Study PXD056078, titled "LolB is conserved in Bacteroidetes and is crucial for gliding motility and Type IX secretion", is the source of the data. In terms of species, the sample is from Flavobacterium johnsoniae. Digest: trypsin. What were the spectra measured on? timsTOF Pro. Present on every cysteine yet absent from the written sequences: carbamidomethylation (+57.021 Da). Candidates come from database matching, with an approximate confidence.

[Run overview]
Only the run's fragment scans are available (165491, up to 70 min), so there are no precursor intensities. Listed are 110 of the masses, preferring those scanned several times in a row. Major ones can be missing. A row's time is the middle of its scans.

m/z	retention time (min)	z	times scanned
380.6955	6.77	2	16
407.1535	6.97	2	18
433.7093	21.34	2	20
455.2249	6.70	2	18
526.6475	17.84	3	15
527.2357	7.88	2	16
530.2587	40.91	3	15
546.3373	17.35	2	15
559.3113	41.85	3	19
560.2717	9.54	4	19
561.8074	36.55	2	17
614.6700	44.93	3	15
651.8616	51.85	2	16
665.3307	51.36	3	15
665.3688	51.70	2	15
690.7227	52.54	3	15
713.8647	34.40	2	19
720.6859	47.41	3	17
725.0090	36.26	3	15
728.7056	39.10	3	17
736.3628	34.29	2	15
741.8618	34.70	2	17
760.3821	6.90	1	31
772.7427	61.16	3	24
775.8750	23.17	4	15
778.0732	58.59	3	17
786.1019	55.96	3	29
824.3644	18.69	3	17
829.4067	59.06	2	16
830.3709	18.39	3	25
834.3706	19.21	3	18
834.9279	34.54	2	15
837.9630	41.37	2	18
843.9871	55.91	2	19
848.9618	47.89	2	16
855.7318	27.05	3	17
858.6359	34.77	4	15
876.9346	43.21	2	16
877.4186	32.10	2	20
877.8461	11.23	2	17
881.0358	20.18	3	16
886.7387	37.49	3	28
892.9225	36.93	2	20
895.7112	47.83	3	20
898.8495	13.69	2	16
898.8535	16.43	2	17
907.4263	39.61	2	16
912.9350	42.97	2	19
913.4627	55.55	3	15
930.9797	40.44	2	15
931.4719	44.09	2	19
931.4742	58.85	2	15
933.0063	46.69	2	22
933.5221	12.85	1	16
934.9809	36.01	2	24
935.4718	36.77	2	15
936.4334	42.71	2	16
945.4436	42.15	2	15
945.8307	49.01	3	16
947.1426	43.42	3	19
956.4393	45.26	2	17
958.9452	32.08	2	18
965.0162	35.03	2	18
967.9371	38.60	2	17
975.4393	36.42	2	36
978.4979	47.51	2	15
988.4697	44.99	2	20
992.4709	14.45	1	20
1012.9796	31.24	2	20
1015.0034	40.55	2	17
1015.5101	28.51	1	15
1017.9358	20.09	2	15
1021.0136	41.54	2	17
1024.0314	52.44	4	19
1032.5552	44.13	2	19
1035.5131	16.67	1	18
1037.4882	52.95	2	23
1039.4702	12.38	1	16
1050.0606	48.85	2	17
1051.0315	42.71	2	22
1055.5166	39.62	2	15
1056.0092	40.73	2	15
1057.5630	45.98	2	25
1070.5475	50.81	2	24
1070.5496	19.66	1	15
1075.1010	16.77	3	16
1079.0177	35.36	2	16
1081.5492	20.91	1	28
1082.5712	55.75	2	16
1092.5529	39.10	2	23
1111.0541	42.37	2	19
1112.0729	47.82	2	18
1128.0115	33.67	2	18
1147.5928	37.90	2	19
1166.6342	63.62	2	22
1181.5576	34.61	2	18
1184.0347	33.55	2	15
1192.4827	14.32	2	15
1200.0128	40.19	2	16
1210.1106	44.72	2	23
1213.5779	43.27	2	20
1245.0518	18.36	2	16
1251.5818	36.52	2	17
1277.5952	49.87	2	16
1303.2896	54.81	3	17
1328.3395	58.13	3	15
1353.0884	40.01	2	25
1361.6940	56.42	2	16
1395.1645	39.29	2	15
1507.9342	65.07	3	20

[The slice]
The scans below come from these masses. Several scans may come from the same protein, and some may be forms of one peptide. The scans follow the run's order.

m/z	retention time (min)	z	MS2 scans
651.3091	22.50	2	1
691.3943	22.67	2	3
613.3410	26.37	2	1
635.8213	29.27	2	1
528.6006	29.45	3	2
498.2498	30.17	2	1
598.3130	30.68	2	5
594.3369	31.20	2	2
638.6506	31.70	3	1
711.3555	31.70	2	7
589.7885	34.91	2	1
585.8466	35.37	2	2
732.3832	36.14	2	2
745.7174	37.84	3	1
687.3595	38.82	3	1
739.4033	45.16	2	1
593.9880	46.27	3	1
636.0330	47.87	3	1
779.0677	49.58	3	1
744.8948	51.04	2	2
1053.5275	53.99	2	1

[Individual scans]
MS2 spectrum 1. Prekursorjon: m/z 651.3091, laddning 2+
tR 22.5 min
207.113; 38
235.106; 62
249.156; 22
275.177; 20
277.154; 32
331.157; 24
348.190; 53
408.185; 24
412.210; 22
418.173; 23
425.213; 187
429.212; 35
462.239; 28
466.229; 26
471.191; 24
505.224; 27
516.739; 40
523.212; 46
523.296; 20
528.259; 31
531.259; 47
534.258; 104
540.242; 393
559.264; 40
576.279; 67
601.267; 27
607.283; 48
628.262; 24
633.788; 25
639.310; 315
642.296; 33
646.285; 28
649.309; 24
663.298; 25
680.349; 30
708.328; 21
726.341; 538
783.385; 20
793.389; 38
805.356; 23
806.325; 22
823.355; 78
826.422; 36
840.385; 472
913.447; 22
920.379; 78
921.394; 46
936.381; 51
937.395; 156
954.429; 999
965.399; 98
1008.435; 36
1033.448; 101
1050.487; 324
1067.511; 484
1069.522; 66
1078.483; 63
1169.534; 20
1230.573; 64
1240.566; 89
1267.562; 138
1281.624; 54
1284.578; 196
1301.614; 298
ID: AYLNNSVDYSR (prob. 0.99)
Protein: non-specific protein-tyrosine kinase (wzc, A5FN22)
Ion assignments:
y3 +YSR	425.213
y4 +D	540.242
y5 +V	639.310
y6 +S	726.341
y7 +N	840.385
y8 +N	954.429
y9 +L	1067.511
y9^2+	534.258
y10 +Y	1230.573
b2 +AY	235.106
b3 +L	348.190
b4 +N	462.239
b5 +N	576.279
y3-NH3	408.185
y4-NH3	523.212
y6-H2O	708.328
y7-NH3	823.355
y8-NH3	937.395
y9-NH3	1050.487
y10-NH3^2+	607.283
b6-NH3	646.285
a2	207.113
precursor-H2O^2+	642.296
precursor	1301.614
int(YL)	277.154
int(LNNS)	429.212

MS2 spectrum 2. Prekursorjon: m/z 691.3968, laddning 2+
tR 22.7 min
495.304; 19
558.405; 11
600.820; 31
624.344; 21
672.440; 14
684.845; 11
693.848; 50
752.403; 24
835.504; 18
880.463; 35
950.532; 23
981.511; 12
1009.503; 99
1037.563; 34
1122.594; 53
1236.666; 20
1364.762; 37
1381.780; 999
ID: RLPQEQQELLK (prob. 0.99)
Protein: non-specific protein-tyrosine kinase (wzc, A5FN22)
Ion assignments:
b4	495.304
b5 +E	624.344
b6 +Q	752.403
b7 +Q	880.463
b8 +E	1009.503
b9 +L	1122.594
a8	981.511
precursor	1381.780

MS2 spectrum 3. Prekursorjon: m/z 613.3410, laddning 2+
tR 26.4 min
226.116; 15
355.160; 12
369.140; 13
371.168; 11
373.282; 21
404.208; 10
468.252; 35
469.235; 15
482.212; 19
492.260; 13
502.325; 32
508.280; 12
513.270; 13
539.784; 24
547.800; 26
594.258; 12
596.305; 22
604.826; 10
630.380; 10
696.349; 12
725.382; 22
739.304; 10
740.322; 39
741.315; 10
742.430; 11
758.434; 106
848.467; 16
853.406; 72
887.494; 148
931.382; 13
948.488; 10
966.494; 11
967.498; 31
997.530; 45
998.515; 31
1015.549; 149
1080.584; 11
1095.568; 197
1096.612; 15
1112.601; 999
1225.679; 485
Against scan 2, this peptide measures about 156.11 Da lighter. Moved by the same mass: that scan's b6 to 596.305 (b5 here), b8 to 853.406 (b7 here), b9 to 966.494 (b8 here).
ID: LPQEQQELLK (prob. 0.99)
Protein: non-specific protein-tyrosine kinase (wzc, A5FN22)
Ion assignments:
y3 +LLK	373.282
y4 +E	502.325
y5 +Q	630.380
y6 +Q	758.434
y7 +E	887.494
y8 +Q	1015.549
y8^2+	508.280
y9 +P	1112.601
b4	468.252
b5 +Q	596.305
b7 +QE	853.406
b8 +L	966.494
y8-H2O	997.530
y8-NH3	998.515
y9-NH3	1095.568
y9-H2O^2+	547.800
b8-H2O	948.488
precursor-NH3^2+	604.826
precursor	1225.679
int(PQE)	355.160
int(PQEQQE)	740.322

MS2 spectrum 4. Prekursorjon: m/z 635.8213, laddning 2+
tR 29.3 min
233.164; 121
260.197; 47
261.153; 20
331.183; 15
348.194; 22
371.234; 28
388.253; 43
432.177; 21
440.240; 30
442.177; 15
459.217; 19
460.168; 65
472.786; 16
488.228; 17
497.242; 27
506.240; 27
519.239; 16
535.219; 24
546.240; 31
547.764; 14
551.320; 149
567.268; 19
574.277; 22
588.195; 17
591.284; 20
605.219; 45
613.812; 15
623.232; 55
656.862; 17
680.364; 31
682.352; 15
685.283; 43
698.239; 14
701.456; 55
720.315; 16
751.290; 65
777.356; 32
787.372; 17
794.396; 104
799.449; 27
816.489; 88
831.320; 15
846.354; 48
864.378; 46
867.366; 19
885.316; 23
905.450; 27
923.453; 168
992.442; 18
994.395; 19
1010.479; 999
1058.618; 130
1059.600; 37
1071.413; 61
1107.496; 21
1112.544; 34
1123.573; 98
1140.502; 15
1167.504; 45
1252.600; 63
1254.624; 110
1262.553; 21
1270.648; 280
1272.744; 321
ID: FLSENEYQIK (prob. 0.99)
Protein: non-specific protein-tyrosine kinase (wzc, A5FN22)
Ion assignments:
y2 +IK	260.197
y3 +Q	388.253
y4 +Y	551.320
y5 +E	680.364
y6 +N	794.396
y7 +E	923.453
y8 +S	1010.479
y9 +L	1123.573
b3 +FLS	348.194
b5 +EN	591.284
b6 +E	720.315
y3-NH3	371.234
y7-H2O	905.450
b4-H2O	459.217
b9-NH3	1107.496
a2	233.164
int(SENE)	460.168
int(NEYQ)	535.219

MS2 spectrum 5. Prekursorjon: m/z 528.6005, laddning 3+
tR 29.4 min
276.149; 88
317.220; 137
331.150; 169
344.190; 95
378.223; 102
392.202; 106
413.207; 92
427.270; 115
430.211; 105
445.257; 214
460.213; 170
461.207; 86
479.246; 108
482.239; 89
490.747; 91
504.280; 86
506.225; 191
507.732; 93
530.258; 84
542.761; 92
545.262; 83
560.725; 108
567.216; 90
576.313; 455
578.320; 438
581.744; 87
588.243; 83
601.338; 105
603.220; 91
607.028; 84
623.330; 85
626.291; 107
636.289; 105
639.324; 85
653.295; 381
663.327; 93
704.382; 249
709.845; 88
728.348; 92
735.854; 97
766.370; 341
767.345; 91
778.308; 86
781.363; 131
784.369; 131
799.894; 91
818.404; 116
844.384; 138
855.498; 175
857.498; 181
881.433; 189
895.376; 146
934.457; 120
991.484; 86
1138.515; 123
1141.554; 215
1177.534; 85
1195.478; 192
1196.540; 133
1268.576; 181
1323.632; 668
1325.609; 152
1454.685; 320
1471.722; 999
ID: IFKDFDNQMQAVK (prob. 0.99)
Protein: non-specific protein-tyrosine kinase (wzc, A5FN22)
Ion assignments:
y3 +AVK	317.220
y5 +MQ	576.313
y6 +Q	704.382
y7 +N	818.404
y11	1323.632
y12^2+ +F	735.854
b4	504.280
b6 +FD	766.370
y10-H2O	1177.534
int(MQAV)	430.211
int(KDFD)	506.225

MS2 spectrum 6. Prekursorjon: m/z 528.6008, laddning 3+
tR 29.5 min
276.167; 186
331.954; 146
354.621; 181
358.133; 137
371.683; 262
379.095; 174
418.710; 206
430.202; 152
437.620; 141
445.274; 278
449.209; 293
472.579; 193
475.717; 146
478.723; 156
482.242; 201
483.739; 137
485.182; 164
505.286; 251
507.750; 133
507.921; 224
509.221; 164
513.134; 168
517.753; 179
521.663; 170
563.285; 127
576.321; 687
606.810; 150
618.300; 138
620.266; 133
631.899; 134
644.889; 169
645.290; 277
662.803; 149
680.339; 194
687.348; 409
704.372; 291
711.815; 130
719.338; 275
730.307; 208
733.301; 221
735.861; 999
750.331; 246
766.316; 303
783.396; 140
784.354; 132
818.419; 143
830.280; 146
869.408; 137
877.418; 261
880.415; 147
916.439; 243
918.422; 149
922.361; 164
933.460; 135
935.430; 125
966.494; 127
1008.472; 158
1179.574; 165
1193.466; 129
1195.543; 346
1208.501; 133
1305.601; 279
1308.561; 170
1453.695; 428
Same precursor as scan 5 and at about the same time. Recurring here: scan 5's y5, y6, y7 and y12^2+.
ID: IFKDFDNQMQAVK (prob. 0.99)
Protein: non-specific protein-tyrosine kinase (wzc, A5FN22)
Ion assignments:
y4	445.274
y5 +M	576.321
y6 +Q	704.372
y7 +N	818.419
y8 +D	933.460
y10 +DF	1195.543
y12^2+ +FK	735.861
b7	880.415
b8 +Q	1008.472
b12^2+	719.338
y6-NH3	687.348
y11-H2O	1305.601
y12-NH3	1453.695
int(DNQ)	358.133

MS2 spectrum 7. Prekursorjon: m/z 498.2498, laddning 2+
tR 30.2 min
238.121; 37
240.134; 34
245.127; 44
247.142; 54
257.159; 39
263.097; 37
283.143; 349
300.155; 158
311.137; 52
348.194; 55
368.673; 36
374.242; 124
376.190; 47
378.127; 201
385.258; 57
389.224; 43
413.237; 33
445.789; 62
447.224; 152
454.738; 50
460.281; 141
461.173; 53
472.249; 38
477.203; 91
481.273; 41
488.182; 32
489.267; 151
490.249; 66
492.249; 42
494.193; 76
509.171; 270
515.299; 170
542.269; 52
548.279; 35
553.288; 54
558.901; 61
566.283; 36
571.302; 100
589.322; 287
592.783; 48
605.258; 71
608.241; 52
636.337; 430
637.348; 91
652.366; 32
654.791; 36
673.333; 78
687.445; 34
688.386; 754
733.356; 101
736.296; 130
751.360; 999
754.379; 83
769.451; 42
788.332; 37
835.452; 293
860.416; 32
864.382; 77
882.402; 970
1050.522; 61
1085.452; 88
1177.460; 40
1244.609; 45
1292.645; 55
ID: IMDFDVQK (prob. 0.99)
Protein: non-specific protein-tyrosine kinase (wzc, A5FN22)
Ion assignments:
y3 +VQK	374.242
y4 +D	489.267
y5 +F	636.337
y6 +D	751.360
y6^2+	376.190
y7 +M	882.402
b2 +IM	245.127
y2-H2O	257.159
y4-NH3	472.249
y6-H2O	733.356
y7-H2O	864.382
int(DFD)	378.127
int(MDFD)	509.171

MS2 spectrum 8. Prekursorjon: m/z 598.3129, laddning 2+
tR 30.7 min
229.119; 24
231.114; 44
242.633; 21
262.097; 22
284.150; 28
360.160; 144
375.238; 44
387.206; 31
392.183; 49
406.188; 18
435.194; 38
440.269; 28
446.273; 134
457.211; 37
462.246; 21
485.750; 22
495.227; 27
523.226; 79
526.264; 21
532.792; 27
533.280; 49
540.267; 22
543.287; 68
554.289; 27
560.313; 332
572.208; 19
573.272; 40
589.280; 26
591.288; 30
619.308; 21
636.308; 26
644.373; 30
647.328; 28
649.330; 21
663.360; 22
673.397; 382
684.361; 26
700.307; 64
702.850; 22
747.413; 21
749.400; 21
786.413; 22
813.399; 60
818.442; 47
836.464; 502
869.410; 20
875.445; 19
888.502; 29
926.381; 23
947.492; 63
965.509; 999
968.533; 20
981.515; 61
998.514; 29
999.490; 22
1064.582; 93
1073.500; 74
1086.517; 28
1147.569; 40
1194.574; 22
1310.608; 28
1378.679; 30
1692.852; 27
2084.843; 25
ID: MVEYLNATVR (prob. 0.99)
Protein: non-specific protein-tyrosine kinase (wzc, A5FN22)
Ion assignments:
y3 +TVR	375.238
y4 +A	446.273
y5 +N	560.313
y6 +L	673.397
y7 +Y	836.464
y8 +E	965.509
y9 +V	1064.582
y9^2+	532.792
b2 +MV	231.114
b3 +E	360.160
b4 +Y	523.226
b5 +L	636.308
y5-NH3	543.287
y7-H2O	818.442
y8-H2O	947.492
a4	495.227
int(VE)	229.119
int(VEY)	392.183

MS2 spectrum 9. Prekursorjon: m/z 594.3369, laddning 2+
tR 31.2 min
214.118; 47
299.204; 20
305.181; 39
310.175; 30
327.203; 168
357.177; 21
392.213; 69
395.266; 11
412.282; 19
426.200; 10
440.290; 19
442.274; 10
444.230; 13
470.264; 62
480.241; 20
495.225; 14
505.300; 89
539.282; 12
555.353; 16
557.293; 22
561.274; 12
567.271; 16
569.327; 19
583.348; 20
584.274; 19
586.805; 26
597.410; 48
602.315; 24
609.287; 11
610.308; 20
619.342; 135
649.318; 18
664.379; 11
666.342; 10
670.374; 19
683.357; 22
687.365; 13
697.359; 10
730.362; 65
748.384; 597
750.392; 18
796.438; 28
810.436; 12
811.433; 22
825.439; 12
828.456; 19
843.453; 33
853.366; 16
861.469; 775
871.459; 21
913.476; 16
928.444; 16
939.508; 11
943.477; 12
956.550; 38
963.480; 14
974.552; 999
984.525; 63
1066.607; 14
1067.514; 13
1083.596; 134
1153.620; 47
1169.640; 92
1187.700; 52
ID: NVLIENISSAK (prob. 0.99)
Protein: non-specific protein-tyrosine kinase (wzc, A5FN22)
Ion assignments:
y3 +SAK	305.181
y4 +S	392.213
y5 +I	505.300
y6 +N	619.342
y6^2+	310.175
y7 +E	748.384
y8 +I	861.469
y9 +L	974.552
b2 +NV	214.118
b3 +L	327.203
b4 +I	440.290
b5 +E	569.327
y6-NH3	602.315
y7-H2O	730.362
y8-H2O	843.453
y9-H2O	956.550
b6-NH3	666.342
a3	299.204
int(IEN)	357.177
int(LIEN)	470.264

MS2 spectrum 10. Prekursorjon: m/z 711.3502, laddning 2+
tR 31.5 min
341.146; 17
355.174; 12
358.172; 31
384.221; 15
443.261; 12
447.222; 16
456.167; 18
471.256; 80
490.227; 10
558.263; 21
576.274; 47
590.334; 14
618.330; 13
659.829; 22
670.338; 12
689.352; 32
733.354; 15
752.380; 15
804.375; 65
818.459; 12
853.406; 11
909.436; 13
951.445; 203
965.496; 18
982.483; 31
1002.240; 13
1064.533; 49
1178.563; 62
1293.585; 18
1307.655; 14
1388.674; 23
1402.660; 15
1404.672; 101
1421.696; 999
ID: DKNIFDIEGGGEK (prob. 0.99)
Protein: non-specific protein-tyrosine kinase (wzc, A5FN22)
Ion assignments:
y5	447.222
y7 +IE	689.352
y8 +D	804.375
y9 +F	951.445
y10 +I	1064.533
y11 +N	1178.563
b3 +DKN	358.172
b4 +I	471.256
b5 +F	618.330
b6 +D	733.354
b3-NH3	341.146
a4	443.261
a5	590.334
precursor	1421.696

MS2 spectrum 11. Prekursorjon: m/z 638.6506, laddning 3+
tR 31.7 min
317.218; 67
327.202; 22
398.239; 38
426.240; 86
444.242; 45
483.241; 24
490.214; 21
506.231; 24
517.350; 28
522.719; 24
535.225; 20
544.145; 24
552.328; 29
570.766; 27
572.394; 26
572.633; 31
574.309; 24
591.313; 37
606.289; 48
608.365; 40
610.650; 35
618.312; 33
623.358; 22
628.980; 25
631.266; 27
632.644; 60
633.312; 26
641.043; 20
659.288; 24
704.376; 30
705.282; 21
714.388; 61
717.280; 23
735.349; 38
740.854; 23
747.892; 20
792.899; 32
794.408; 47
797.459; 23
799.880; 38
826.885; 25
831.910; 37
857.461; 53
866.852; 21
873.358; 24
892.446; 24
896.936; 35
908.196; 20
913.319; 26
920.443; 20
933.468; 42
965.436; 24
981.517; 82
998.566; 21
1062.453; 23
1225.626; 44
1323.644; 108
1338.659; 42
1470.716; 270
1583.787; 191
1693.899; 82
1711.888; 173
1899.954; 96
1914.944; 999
Against scan 5, this peptide measures about 330.15 Da heavier. Shared peaks include scan 5's y3, y6 and y11.
ID: SDKIFKDFDNQMQAVK (prob. 0.99)
Protein: non-specific protein-tyrosine kinase (wzc, A5FN22)
Ion assignments:
y3 +AVK	317.218
y6 +QMQ	704.376
y11	1323.644
y12 +F	1470.716
y13 +I	1583.787
y14 +K	1711.888
b4	444.242
b5 +F	591.313
b8 +KDF	981.517
b11 +DNQ	1338.659
b12^2+ +M	735.349
y14-H2O	1693.899
b4-H2O	426.240
precursor-H2O^3+	632.644
int(KIFK)	517.350

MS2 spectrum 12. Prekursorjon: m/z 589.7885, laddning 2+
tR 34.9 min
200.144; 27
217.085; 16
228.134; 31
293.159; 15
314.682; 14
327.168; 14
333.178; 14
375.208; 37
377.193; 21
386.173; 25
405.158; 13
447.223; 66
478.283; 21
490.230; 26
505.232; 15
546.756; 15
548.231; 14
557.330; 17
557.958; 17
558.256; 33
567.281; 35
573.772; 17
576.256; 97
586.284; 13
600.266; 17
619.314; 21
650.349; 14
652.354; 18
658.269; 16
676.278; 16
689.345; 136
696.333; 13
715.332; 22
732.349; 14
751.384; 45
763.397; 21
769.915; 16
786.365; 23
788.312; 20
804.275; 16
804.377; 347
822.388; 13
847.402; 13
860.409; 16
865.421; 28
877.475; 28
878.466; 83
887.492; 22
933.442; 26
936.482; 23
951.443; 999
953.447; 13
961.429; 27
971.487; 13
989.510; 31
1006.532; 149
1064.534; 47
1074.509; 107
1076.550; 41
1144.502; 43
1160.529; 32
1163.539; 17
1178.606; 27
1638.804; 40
Compared with scan 10, the neutral mass is about 243.12 Da lighter. The peaks in common include that scan's y5, y7, y8, y9 and y10. Shifted by that mass: that scan's b4 to 228.134 (b2 here), b5 to 375.208 (b3 here), b6 to 490.230 (b4 here).
ID: NIFDIEGGGEK (prob. 0.99)
Protein: non-specific protein-tyrosine kinase (wzc, A5FN22)
Ion assignments:
y3 +GEK	333.178
y5 +GG	447.223
y6 +E	576.256
y7 +I	689.345
y8 +D	804.377
y9 +F	951.443
y10 +I	1064.534
b2 +NI	228.134
b3 +F	375.208
b4 +D	490.230
b6 +IE	732.349
y6-H2O	558.256
y8-H2O	786.365
y9-H2O	933.442
b5-NH3	586.284
b6-NH3	715.332
int(FDIE)	505.232

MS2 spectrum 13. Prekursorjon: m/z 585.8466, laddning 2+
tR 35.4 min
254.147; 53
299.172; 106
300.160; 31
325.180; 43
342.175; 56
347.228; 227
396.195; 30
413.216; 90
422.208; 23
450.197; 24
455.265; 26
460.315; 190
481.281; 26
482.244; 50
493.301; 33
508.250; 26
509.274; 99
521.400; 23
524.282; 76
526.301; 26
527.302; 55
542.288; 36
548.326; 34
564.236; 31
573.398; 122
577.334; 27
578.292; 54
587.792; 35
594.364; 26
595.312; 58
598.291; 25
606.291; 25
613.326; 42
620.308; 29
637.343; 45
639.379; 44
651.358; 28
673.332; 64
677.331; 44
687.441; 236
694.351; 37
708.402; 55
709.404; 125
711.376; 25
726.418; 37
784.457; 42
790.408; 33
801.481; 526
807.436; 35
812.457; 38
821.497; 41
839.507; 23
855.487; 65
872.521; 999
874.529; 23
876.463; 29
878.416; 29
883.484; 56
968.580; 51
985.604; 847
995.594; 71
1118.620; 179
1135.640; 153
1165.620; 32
ID: GQLANNLISIK (prob. 0.99)
Protein: non-specific protein-tyrosine kinase (wzc, A5FN22)
Ion assignments:
y3 +SIK	347.228
y4 +I	460.315
y5 +L	573.398
y6 +N	687.441
y7 +N	801.481
y8 +A	872.521
y9 +L	985.604
y9^2+	493.301
b3 +GQL	299.172
b6 +ANN	598.291
b7 +L	711.376
y7-NH3	784.457
y8-NH3	855.487
y9-NH3	968.580
y10-H2O^2+	548.326
b7-NH3	694.351
b8-NH3	807.436
precursor-NH3^2+	577.334
int(NNL)	342.175
int(LANN)	413.216

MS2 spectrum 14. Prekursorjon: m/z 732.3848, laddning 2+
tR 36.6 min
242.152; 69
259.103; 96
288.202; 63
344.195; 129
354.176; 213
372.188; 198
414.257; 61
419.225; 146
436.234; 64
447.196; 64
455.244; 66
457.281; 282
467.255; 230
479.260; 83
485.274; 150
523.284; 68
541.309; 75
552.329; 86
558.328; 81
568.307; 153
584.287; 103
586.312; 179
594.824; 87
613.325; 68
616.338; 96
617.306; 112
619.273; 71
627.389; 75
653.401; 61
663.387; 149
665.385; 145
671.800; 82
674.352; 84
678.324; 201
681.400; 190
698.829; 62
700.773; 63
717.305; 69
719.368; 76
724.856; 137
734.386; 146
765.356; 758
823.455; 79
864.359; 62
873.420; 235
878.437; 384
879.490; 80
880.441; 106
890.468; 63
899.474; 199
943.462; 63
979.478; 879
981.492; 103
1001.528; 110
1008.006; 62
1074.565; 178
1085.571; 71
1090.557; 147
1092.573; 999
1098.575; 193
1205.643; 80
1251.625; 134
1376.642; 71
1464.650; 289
ID: GGGSILTLSMQGTNK (prob. 0.99)
Protein: non-specific protein-tyrosine kinase (wzc, A5FN22)
Ion assignments:
y4	419.225
y6 +MQ	678.324
y7 +S	765.356
y8 +L	878.437
y9 +T	979.478
y10 +L	1092.573
y11 +I	1205.643
b4	259.103
b5 +I	372.188
b6 +L	485.274
b7 +T	586.312
y3-H2O	344.195
y10-H2O	1074.565
y11-NH3^2+	594.824
b5-H2O	354.176
b6-H2O	467.255
b7-H2O	568.307
b8-H2O	681.400
b10-H2O	899.474
a7	558.328

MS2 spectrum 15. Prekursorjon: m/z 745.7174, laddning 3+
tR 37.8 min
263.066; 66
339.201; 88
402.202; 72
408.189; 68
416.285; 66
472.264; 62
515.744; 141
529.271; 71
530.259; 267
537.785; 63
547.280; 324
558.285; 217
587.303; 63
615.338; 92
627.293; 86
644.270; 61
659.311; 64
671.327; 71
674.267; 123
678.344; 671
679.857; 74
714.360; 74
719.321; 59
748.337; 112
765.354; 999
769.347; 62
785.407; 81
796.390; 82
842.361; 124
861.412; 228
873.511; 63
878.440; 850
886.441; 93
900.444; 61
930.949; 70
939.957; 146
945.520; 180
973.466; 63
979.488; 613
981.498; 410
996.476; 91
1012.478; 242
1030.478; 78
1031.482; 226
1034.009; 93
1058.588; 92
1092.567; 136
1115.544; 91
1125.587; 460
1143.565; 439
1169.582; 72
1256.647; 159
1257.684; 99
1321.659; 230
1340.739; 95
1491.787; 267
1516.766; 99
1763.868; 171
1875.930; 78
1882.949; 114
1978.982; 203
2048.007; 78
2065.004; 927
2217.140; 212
Compared with scan 14, this peptide measures about 771.38 Da heavier. Recurring here: scan 14's y7, y8, y9 and y10. Moved by the same mass: scan 14's b4 to 1030.478 (b12 here), b5 to 1143.565 (b13 here), b6 to 1256.647 (b14 here).
ID: GISVDGDKGGGSILTLSMQGTNK (prob. 0.99)
Protein: non-specific protein-tyrosine kinase (wzc, A5FN22)
Ion assignments:
y5	547.280
y7 +SM	765.354
y8 +L	878.440
y9 +T	979.488
y10 +L	1092.567
y18	1763.868
y19^2+ +D	939.957
y21 +SV	2065.004
b12	1030.478
b12^2+	515.744
b13 +I	1143.565
b14 +L	1256.647
y4-NH3	402.202
y5-NH3	530.259
y7-NH3	748.337
y8-NH3	861.412
y10-H2O^2+	537.785
y19-H2O^2+	930.949
y21-NH3	2048.007
b4-H2O	339.201
b12-H2O	1012.478
b19-NH3^2+	900.444

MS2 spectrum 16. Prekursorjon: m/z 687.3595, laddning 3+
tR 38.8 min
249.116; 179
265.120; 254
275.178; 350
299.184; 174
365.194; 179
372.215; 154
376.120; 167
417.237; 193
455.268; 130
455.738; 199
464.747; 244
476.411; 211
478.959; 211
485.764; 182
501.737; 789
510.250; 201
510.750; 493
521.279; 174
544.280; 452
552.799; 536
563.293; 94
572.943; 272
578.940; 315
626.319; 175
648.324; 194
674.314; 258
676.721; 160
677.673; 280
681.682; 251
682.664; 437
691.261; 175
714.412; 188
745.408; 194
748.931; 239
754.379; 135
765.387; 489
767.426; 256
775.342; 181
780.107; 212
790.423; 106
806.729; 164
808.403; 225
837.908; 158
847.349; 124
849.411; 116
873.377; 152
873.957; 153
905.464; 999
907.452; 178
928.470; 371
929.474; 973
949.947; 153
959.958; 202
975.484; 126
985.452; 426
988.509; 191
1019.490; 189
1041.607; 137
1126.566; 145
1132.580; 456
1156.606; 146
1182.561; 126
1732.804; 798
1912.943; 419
ID: RKYDLNDNIYTEFLQK (prob. 0.90)
Protein: non-specific protein-tyrosine kinase (wzc, A5FN22)
Ion assignments:
y7	928.470
y7^2+	464.747
y8^2+ +I	521.279
b4	563.293
b6 +LN	790.423
b7 +D	905.464
b8 +N	1019.490
b8^2+	510.250
b9 +I	1132.580
b10^2+ +Y	648.324
y7-H2O^2+	455.738
b8-NH3^2+	501.737
precursor-NH3^3+	681.682

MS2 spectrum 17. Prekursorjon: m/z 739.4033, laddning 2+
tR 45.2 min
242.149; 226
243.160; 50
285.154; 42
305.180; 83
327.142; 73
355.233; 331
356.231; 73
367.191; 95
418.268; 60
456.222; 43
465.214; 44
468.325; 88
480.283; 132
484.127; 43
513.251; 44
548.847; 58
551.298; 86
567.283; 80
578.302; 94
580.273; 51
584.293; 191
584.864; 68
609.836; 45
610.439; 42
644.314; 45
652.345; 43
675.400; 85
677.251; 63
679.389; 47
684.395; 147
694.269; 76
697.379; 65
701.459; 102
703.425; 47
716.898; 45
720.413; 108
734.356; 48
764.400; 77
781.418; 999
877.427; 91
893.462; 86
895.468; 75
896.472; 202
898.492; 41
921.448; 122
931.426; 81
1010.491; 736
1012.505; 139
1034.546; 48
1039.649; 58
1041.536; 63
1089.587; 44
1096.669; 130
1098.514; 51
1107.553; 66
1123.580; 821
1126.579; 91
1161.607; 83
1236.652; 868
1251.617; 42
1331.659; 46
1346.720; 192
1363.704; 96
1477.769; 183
ID: LQIIDNPGFYIGK (prob. 0.99)
Protein: non-specific protein-tyrosine kinase (wzc, A5FN22)
Ion assignments:
y4	480.283
y7 +PGF	781.418
y8 +N	895.468
y9 +D	1010.491
y10 +I	1123.580
y11 +I	1236.652
b2 +LQ	242.149
b3 +I	355.233
b4 +I	468.325
b6 +DN	697.379
b10	1161.607
y7-NH3	764.400
y11-H2O^2+	609.836
y12-H2O	1346.720
b6-H2O	679.389
int(PGFY)	465.214

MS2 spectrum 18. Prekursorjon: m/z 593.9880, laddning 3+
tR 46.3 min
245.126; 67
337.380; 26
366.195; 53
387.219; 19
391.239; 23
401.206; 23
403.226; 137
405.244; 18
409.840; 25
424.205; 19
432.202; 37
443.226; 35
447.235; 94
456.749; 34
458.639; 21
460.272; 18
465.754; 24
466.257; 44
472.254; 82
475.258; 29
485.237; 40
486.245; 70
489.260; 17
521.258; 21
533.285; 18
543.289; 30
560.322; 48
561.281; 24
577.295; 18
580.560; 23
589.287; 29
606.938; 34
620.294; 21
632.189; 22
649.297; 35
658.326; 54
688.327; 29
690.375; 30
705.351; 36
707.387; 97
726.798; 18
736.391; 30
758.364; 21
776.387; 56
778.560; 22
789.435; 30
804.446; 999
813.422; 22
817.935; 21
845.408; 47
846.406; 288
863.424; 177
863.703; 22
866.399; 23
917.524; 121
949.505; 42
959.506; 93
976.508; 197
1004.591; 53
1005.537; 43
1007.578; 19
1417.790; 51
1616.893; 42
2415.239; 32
ID: YKVGEQASLPFLNWK (prob. 0.99)
Protein: non-specific protein-tyrosine kinase (wzc, A5FN22)
Ion assignments:
y3 +NWK	447.235
y4 +L	560.322
y5 +F	707.387
y6 +P	804.446
y7 +L	917.524
y14	1616.893
b3 +YKV	391.239
b5 +GE	577.295
b6 +Q	705.351
b7 +A	776.387
b8 +S	863.424
b9 +L	976.508
y4-NH3	543.289
y11-NH3^2+	658.326
y13-NH3^2+	736.391
b6-NH3	688.327
b8-H2O	845.408
b8-NH3	846.406
int(PF)	245.126
int(PFLN)	472.254
int(FLNW)	561.281

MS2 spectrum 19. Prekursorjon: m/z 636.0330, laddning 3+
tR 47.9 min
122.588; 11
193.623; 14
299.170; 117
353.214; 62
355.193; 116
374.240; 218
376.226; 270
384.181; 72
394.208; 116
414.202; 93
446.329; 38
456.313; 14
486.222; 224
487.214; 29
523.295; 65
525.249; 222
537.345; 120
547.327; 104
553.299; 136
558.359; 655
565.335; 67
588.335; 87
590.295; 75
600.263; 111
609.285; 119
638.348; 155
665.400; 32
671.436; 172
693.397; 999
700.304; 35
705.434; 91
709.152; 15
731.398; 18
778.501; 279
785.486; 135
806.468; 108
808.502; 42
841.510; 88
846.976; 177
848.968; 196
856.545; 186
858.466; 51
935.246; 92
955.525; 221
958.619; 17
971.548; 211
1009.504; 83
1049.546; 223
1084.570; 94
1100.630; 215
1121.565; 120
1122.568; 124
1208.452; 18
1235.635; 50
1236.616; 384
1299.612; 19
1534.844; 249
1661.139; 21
ID: LPAPSVAGIEDANIIAGVAK (prob. 0.90)
Protein: non-specific protein-tyrosine kinase (wzc, A5FN22)
Ion assignments:
y4	374.240
y6 +IA	558.359
y7 +I	671.436
y8 +N	785.486
y10 +DA	971.548
b6	565.335
b8 +AG	693.397
b9 +I	806.468
b12 +EDA	1121.565
b13 +N	1235.635
b6-H2O	547.327
a8	665.400
int(ANI)	299.170
b12 iso1	1122.568

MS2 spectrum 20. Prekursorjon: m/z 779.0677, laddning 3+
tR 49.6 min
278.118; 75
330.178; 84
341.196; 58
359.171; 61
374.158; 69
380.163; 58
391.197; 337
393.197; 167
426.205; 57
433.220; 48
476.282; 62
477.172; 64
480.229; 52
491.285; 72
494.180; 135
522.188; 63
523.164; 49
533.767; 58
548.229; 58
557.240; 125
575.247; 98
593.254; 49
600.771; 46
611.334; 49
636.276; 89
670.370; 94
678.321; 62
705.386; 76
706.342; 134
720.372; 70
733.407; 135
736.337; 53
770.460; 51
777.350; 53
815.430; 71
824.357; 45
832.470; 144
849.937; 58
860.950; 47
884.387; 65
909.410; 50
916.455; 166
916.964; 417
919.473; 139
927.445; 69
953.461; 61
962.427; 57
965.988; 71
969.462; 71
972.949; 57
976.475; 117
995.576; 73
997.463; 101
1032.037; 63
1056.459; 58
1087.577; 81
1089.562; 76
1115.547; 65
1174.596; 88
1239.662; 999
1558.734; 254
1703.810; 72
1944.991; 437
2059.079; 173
ID: YNLIDSYGAVPFYVEIDKTK (prob. 0.99)
Protein: non-specific protein-tyrosine kinase (wzc, A5FN22)
Ion assignments:
y4	491.285
y6 +EI	733.407
y7 +V	832.470
y10 +PFY	1239.662
y12^2+ +AV	705.386
y14^2+ +YG	815.430
y16^2+ +DS	916.455
y17 +I	1944.991
b3 +YNL	391.197
b6 +IDS	706.342
b9 +YGA	997.463
y10-H2O^2+	611.334
y15-H2O^2+	849.937
a9	969.462

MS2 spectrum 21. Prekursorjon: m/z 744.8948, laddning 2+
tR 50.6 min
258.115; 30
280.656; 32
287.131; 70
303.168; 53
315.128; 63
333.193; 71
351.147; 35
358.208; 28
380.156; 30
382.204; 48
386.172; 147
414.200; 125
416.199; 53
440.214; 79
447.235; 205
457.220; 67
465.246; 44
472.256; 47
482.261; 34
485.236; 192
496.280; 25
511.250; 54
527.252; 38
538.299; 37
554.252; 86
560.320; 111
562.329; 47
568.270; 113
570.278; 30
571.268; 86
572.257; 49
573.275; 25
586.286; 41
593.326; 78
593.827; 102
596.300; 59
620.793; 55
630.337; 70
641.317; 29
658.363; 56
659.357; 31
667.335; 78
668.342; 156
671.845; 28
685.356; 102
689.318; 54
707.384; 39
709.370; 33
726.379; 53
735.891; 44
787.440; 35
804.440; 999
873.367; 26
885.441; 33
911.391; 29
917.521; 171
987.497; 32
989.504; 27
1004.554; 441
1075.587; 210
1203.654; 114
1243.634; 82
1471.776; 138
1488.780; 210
Against scan 18, the neutral mass is about 291.17 Da lighter. The peaks in common include that scan's y3, y4, y5, y6 and y7. Shifted by that mass: that scan's b8 to 572.257 (b6 here), b9 to 685.356 (b7 here).
ID: VGEQASLPFLNWK (prob. 0.99)
Protein: non-specific protein-tyrosine kinase (wzc, A5FN22)
Ion assignments:
y2 +WK	333.193
y3 +N	447.235
y4 +L	560.320
y5 +F	707.384
y6 +P	804.440
y7 +L	917.521
y8 +S	1004.554
y9 +A	1075.587
y9^2+	538.299
y10 +Q	1203.654
b4	414.200
b5 +A	485.236
b6 +S	572.257
b7 +L	685.356
y10-H2O^2+	593.326
b6-H2O	554.252
b7-H2O	667.335
precursor-H2O^2+	735.891
precursor	1488.780
int(GEQ)	315.128
int(PFLN)	472.256
y10-H2O^2+ iso1	593.827

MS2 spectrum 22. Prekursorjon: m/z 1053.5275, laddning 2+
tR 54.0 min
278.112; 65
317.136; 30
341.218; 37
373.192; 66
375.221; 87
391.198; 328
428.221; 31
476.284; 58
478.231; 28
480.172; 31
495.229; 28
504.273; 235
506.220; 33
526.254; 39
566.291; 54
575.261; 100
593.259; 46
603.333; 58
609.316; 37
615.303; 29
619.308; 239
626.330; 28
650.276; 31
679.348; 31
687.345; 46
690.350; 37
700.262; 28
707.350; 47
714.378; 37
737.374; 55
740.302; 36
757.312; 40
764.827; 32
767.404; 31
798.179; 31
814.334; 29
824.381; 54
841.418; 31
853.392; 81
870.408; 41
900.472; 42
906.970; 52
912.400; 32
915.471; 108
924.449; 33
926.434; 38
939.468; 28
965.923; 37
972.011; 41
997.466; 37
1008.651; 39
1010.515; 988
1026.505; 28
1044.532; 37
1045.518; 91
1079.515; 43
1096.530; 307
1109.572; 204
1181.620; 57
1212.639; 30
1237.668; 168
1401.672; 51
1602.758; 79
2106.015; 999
Relative to scan 20, the neutral mass is about 229.14 Da lighter. Recurring here: that scan's b3 and b9. Moved by the same mass: scan 20's y7 to 603.333 (y5 here), y10 to 1010.515 (y8 here).
ID: YNLIDSYGAVPFYVEIDK (prob. 0.99)
Protein: non-specific protein-tyrosine kinase (wzc, A5FN22)
Ion assignments:
y3 +IDK	375.221
y5 +VE	603.333
y8 +PFY	1010.515
y9 +V	1109.572
y11 +GA	1237.668
y17^2+	972.011
b2 +YN	278.112
b3 +L	391.198
b4 +I	504.273
b5 +D	619.308
b8 +SYG	926.434
b9 +A	997.466
b10 +V	1096.530
b14	1602.758
b3-H2O	373.192
b10-NH3	1079.515
a4	476.284
precursor-H2O^2+	1044.532
int(NLI)	341.218

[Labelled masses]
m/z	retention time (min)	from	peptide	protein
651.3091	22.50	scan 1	AYLNNSVDYSR	wzc
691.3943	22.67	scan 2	RLPQEQQELLK	wzc
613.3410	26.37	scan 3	LPQEQQELLK	wzc
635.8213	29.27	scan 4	FLSENEYQIK	wzc
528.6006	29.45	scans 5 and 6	IFKDFDNQMQAVK	wzc
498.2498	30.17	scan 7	IMDFDVQK	wzc
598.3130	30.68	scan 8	MVEYLNATVR	wzc
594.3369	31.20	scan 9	NVLIENISSAK	wzc
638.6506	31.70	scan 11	SDKIFKDFDNQMQAVK	wzc
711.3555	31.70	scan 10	DKNIFDIEGGGEK	wzc
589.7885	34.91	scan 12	NIFDIEGGGEK	wzc
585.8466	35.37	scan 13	GQLANNLISIK	wzc
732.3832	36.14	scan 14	GGGSILTLSMQGTNK	wzc
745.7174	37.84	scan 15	GISVDGDKGGGSILTLSMQGTNK	wzc
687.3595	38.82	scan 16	RKYDLNDNIYTEFLQK	wzc
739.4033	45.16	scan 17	LQIIDNPGFYIGK	wzc
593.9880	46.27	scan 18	YKVGEQASLPFLNWK	wzc
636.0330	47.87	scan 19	LPAPSVAGIEDANIIAGVAK	wzc
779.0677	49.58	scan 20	YNLIDSYGAVPFYVEIDKTK	wzc
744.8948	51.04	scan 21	VGEQASLPFLNWK	wzc
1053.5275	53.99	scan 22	YNLIDSYGAVPFYVEIDK	wzc

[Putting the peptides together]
- Scans 1, 2, 3, 4, 5, 6, 7, 8, 9, 10, 11, 12, 13, 14, 15, 16, 17, 18, 19, 20, 21 and 22: 21 peptides of non-specific protein-tyrosine kinase (wzc, A5FN22). These scans cover residues 119-159, 191-218, 236-258, 261-270, 315-327, 332-339, 354-384, 401-427, 450-460 and 463-478 of its 815 residues.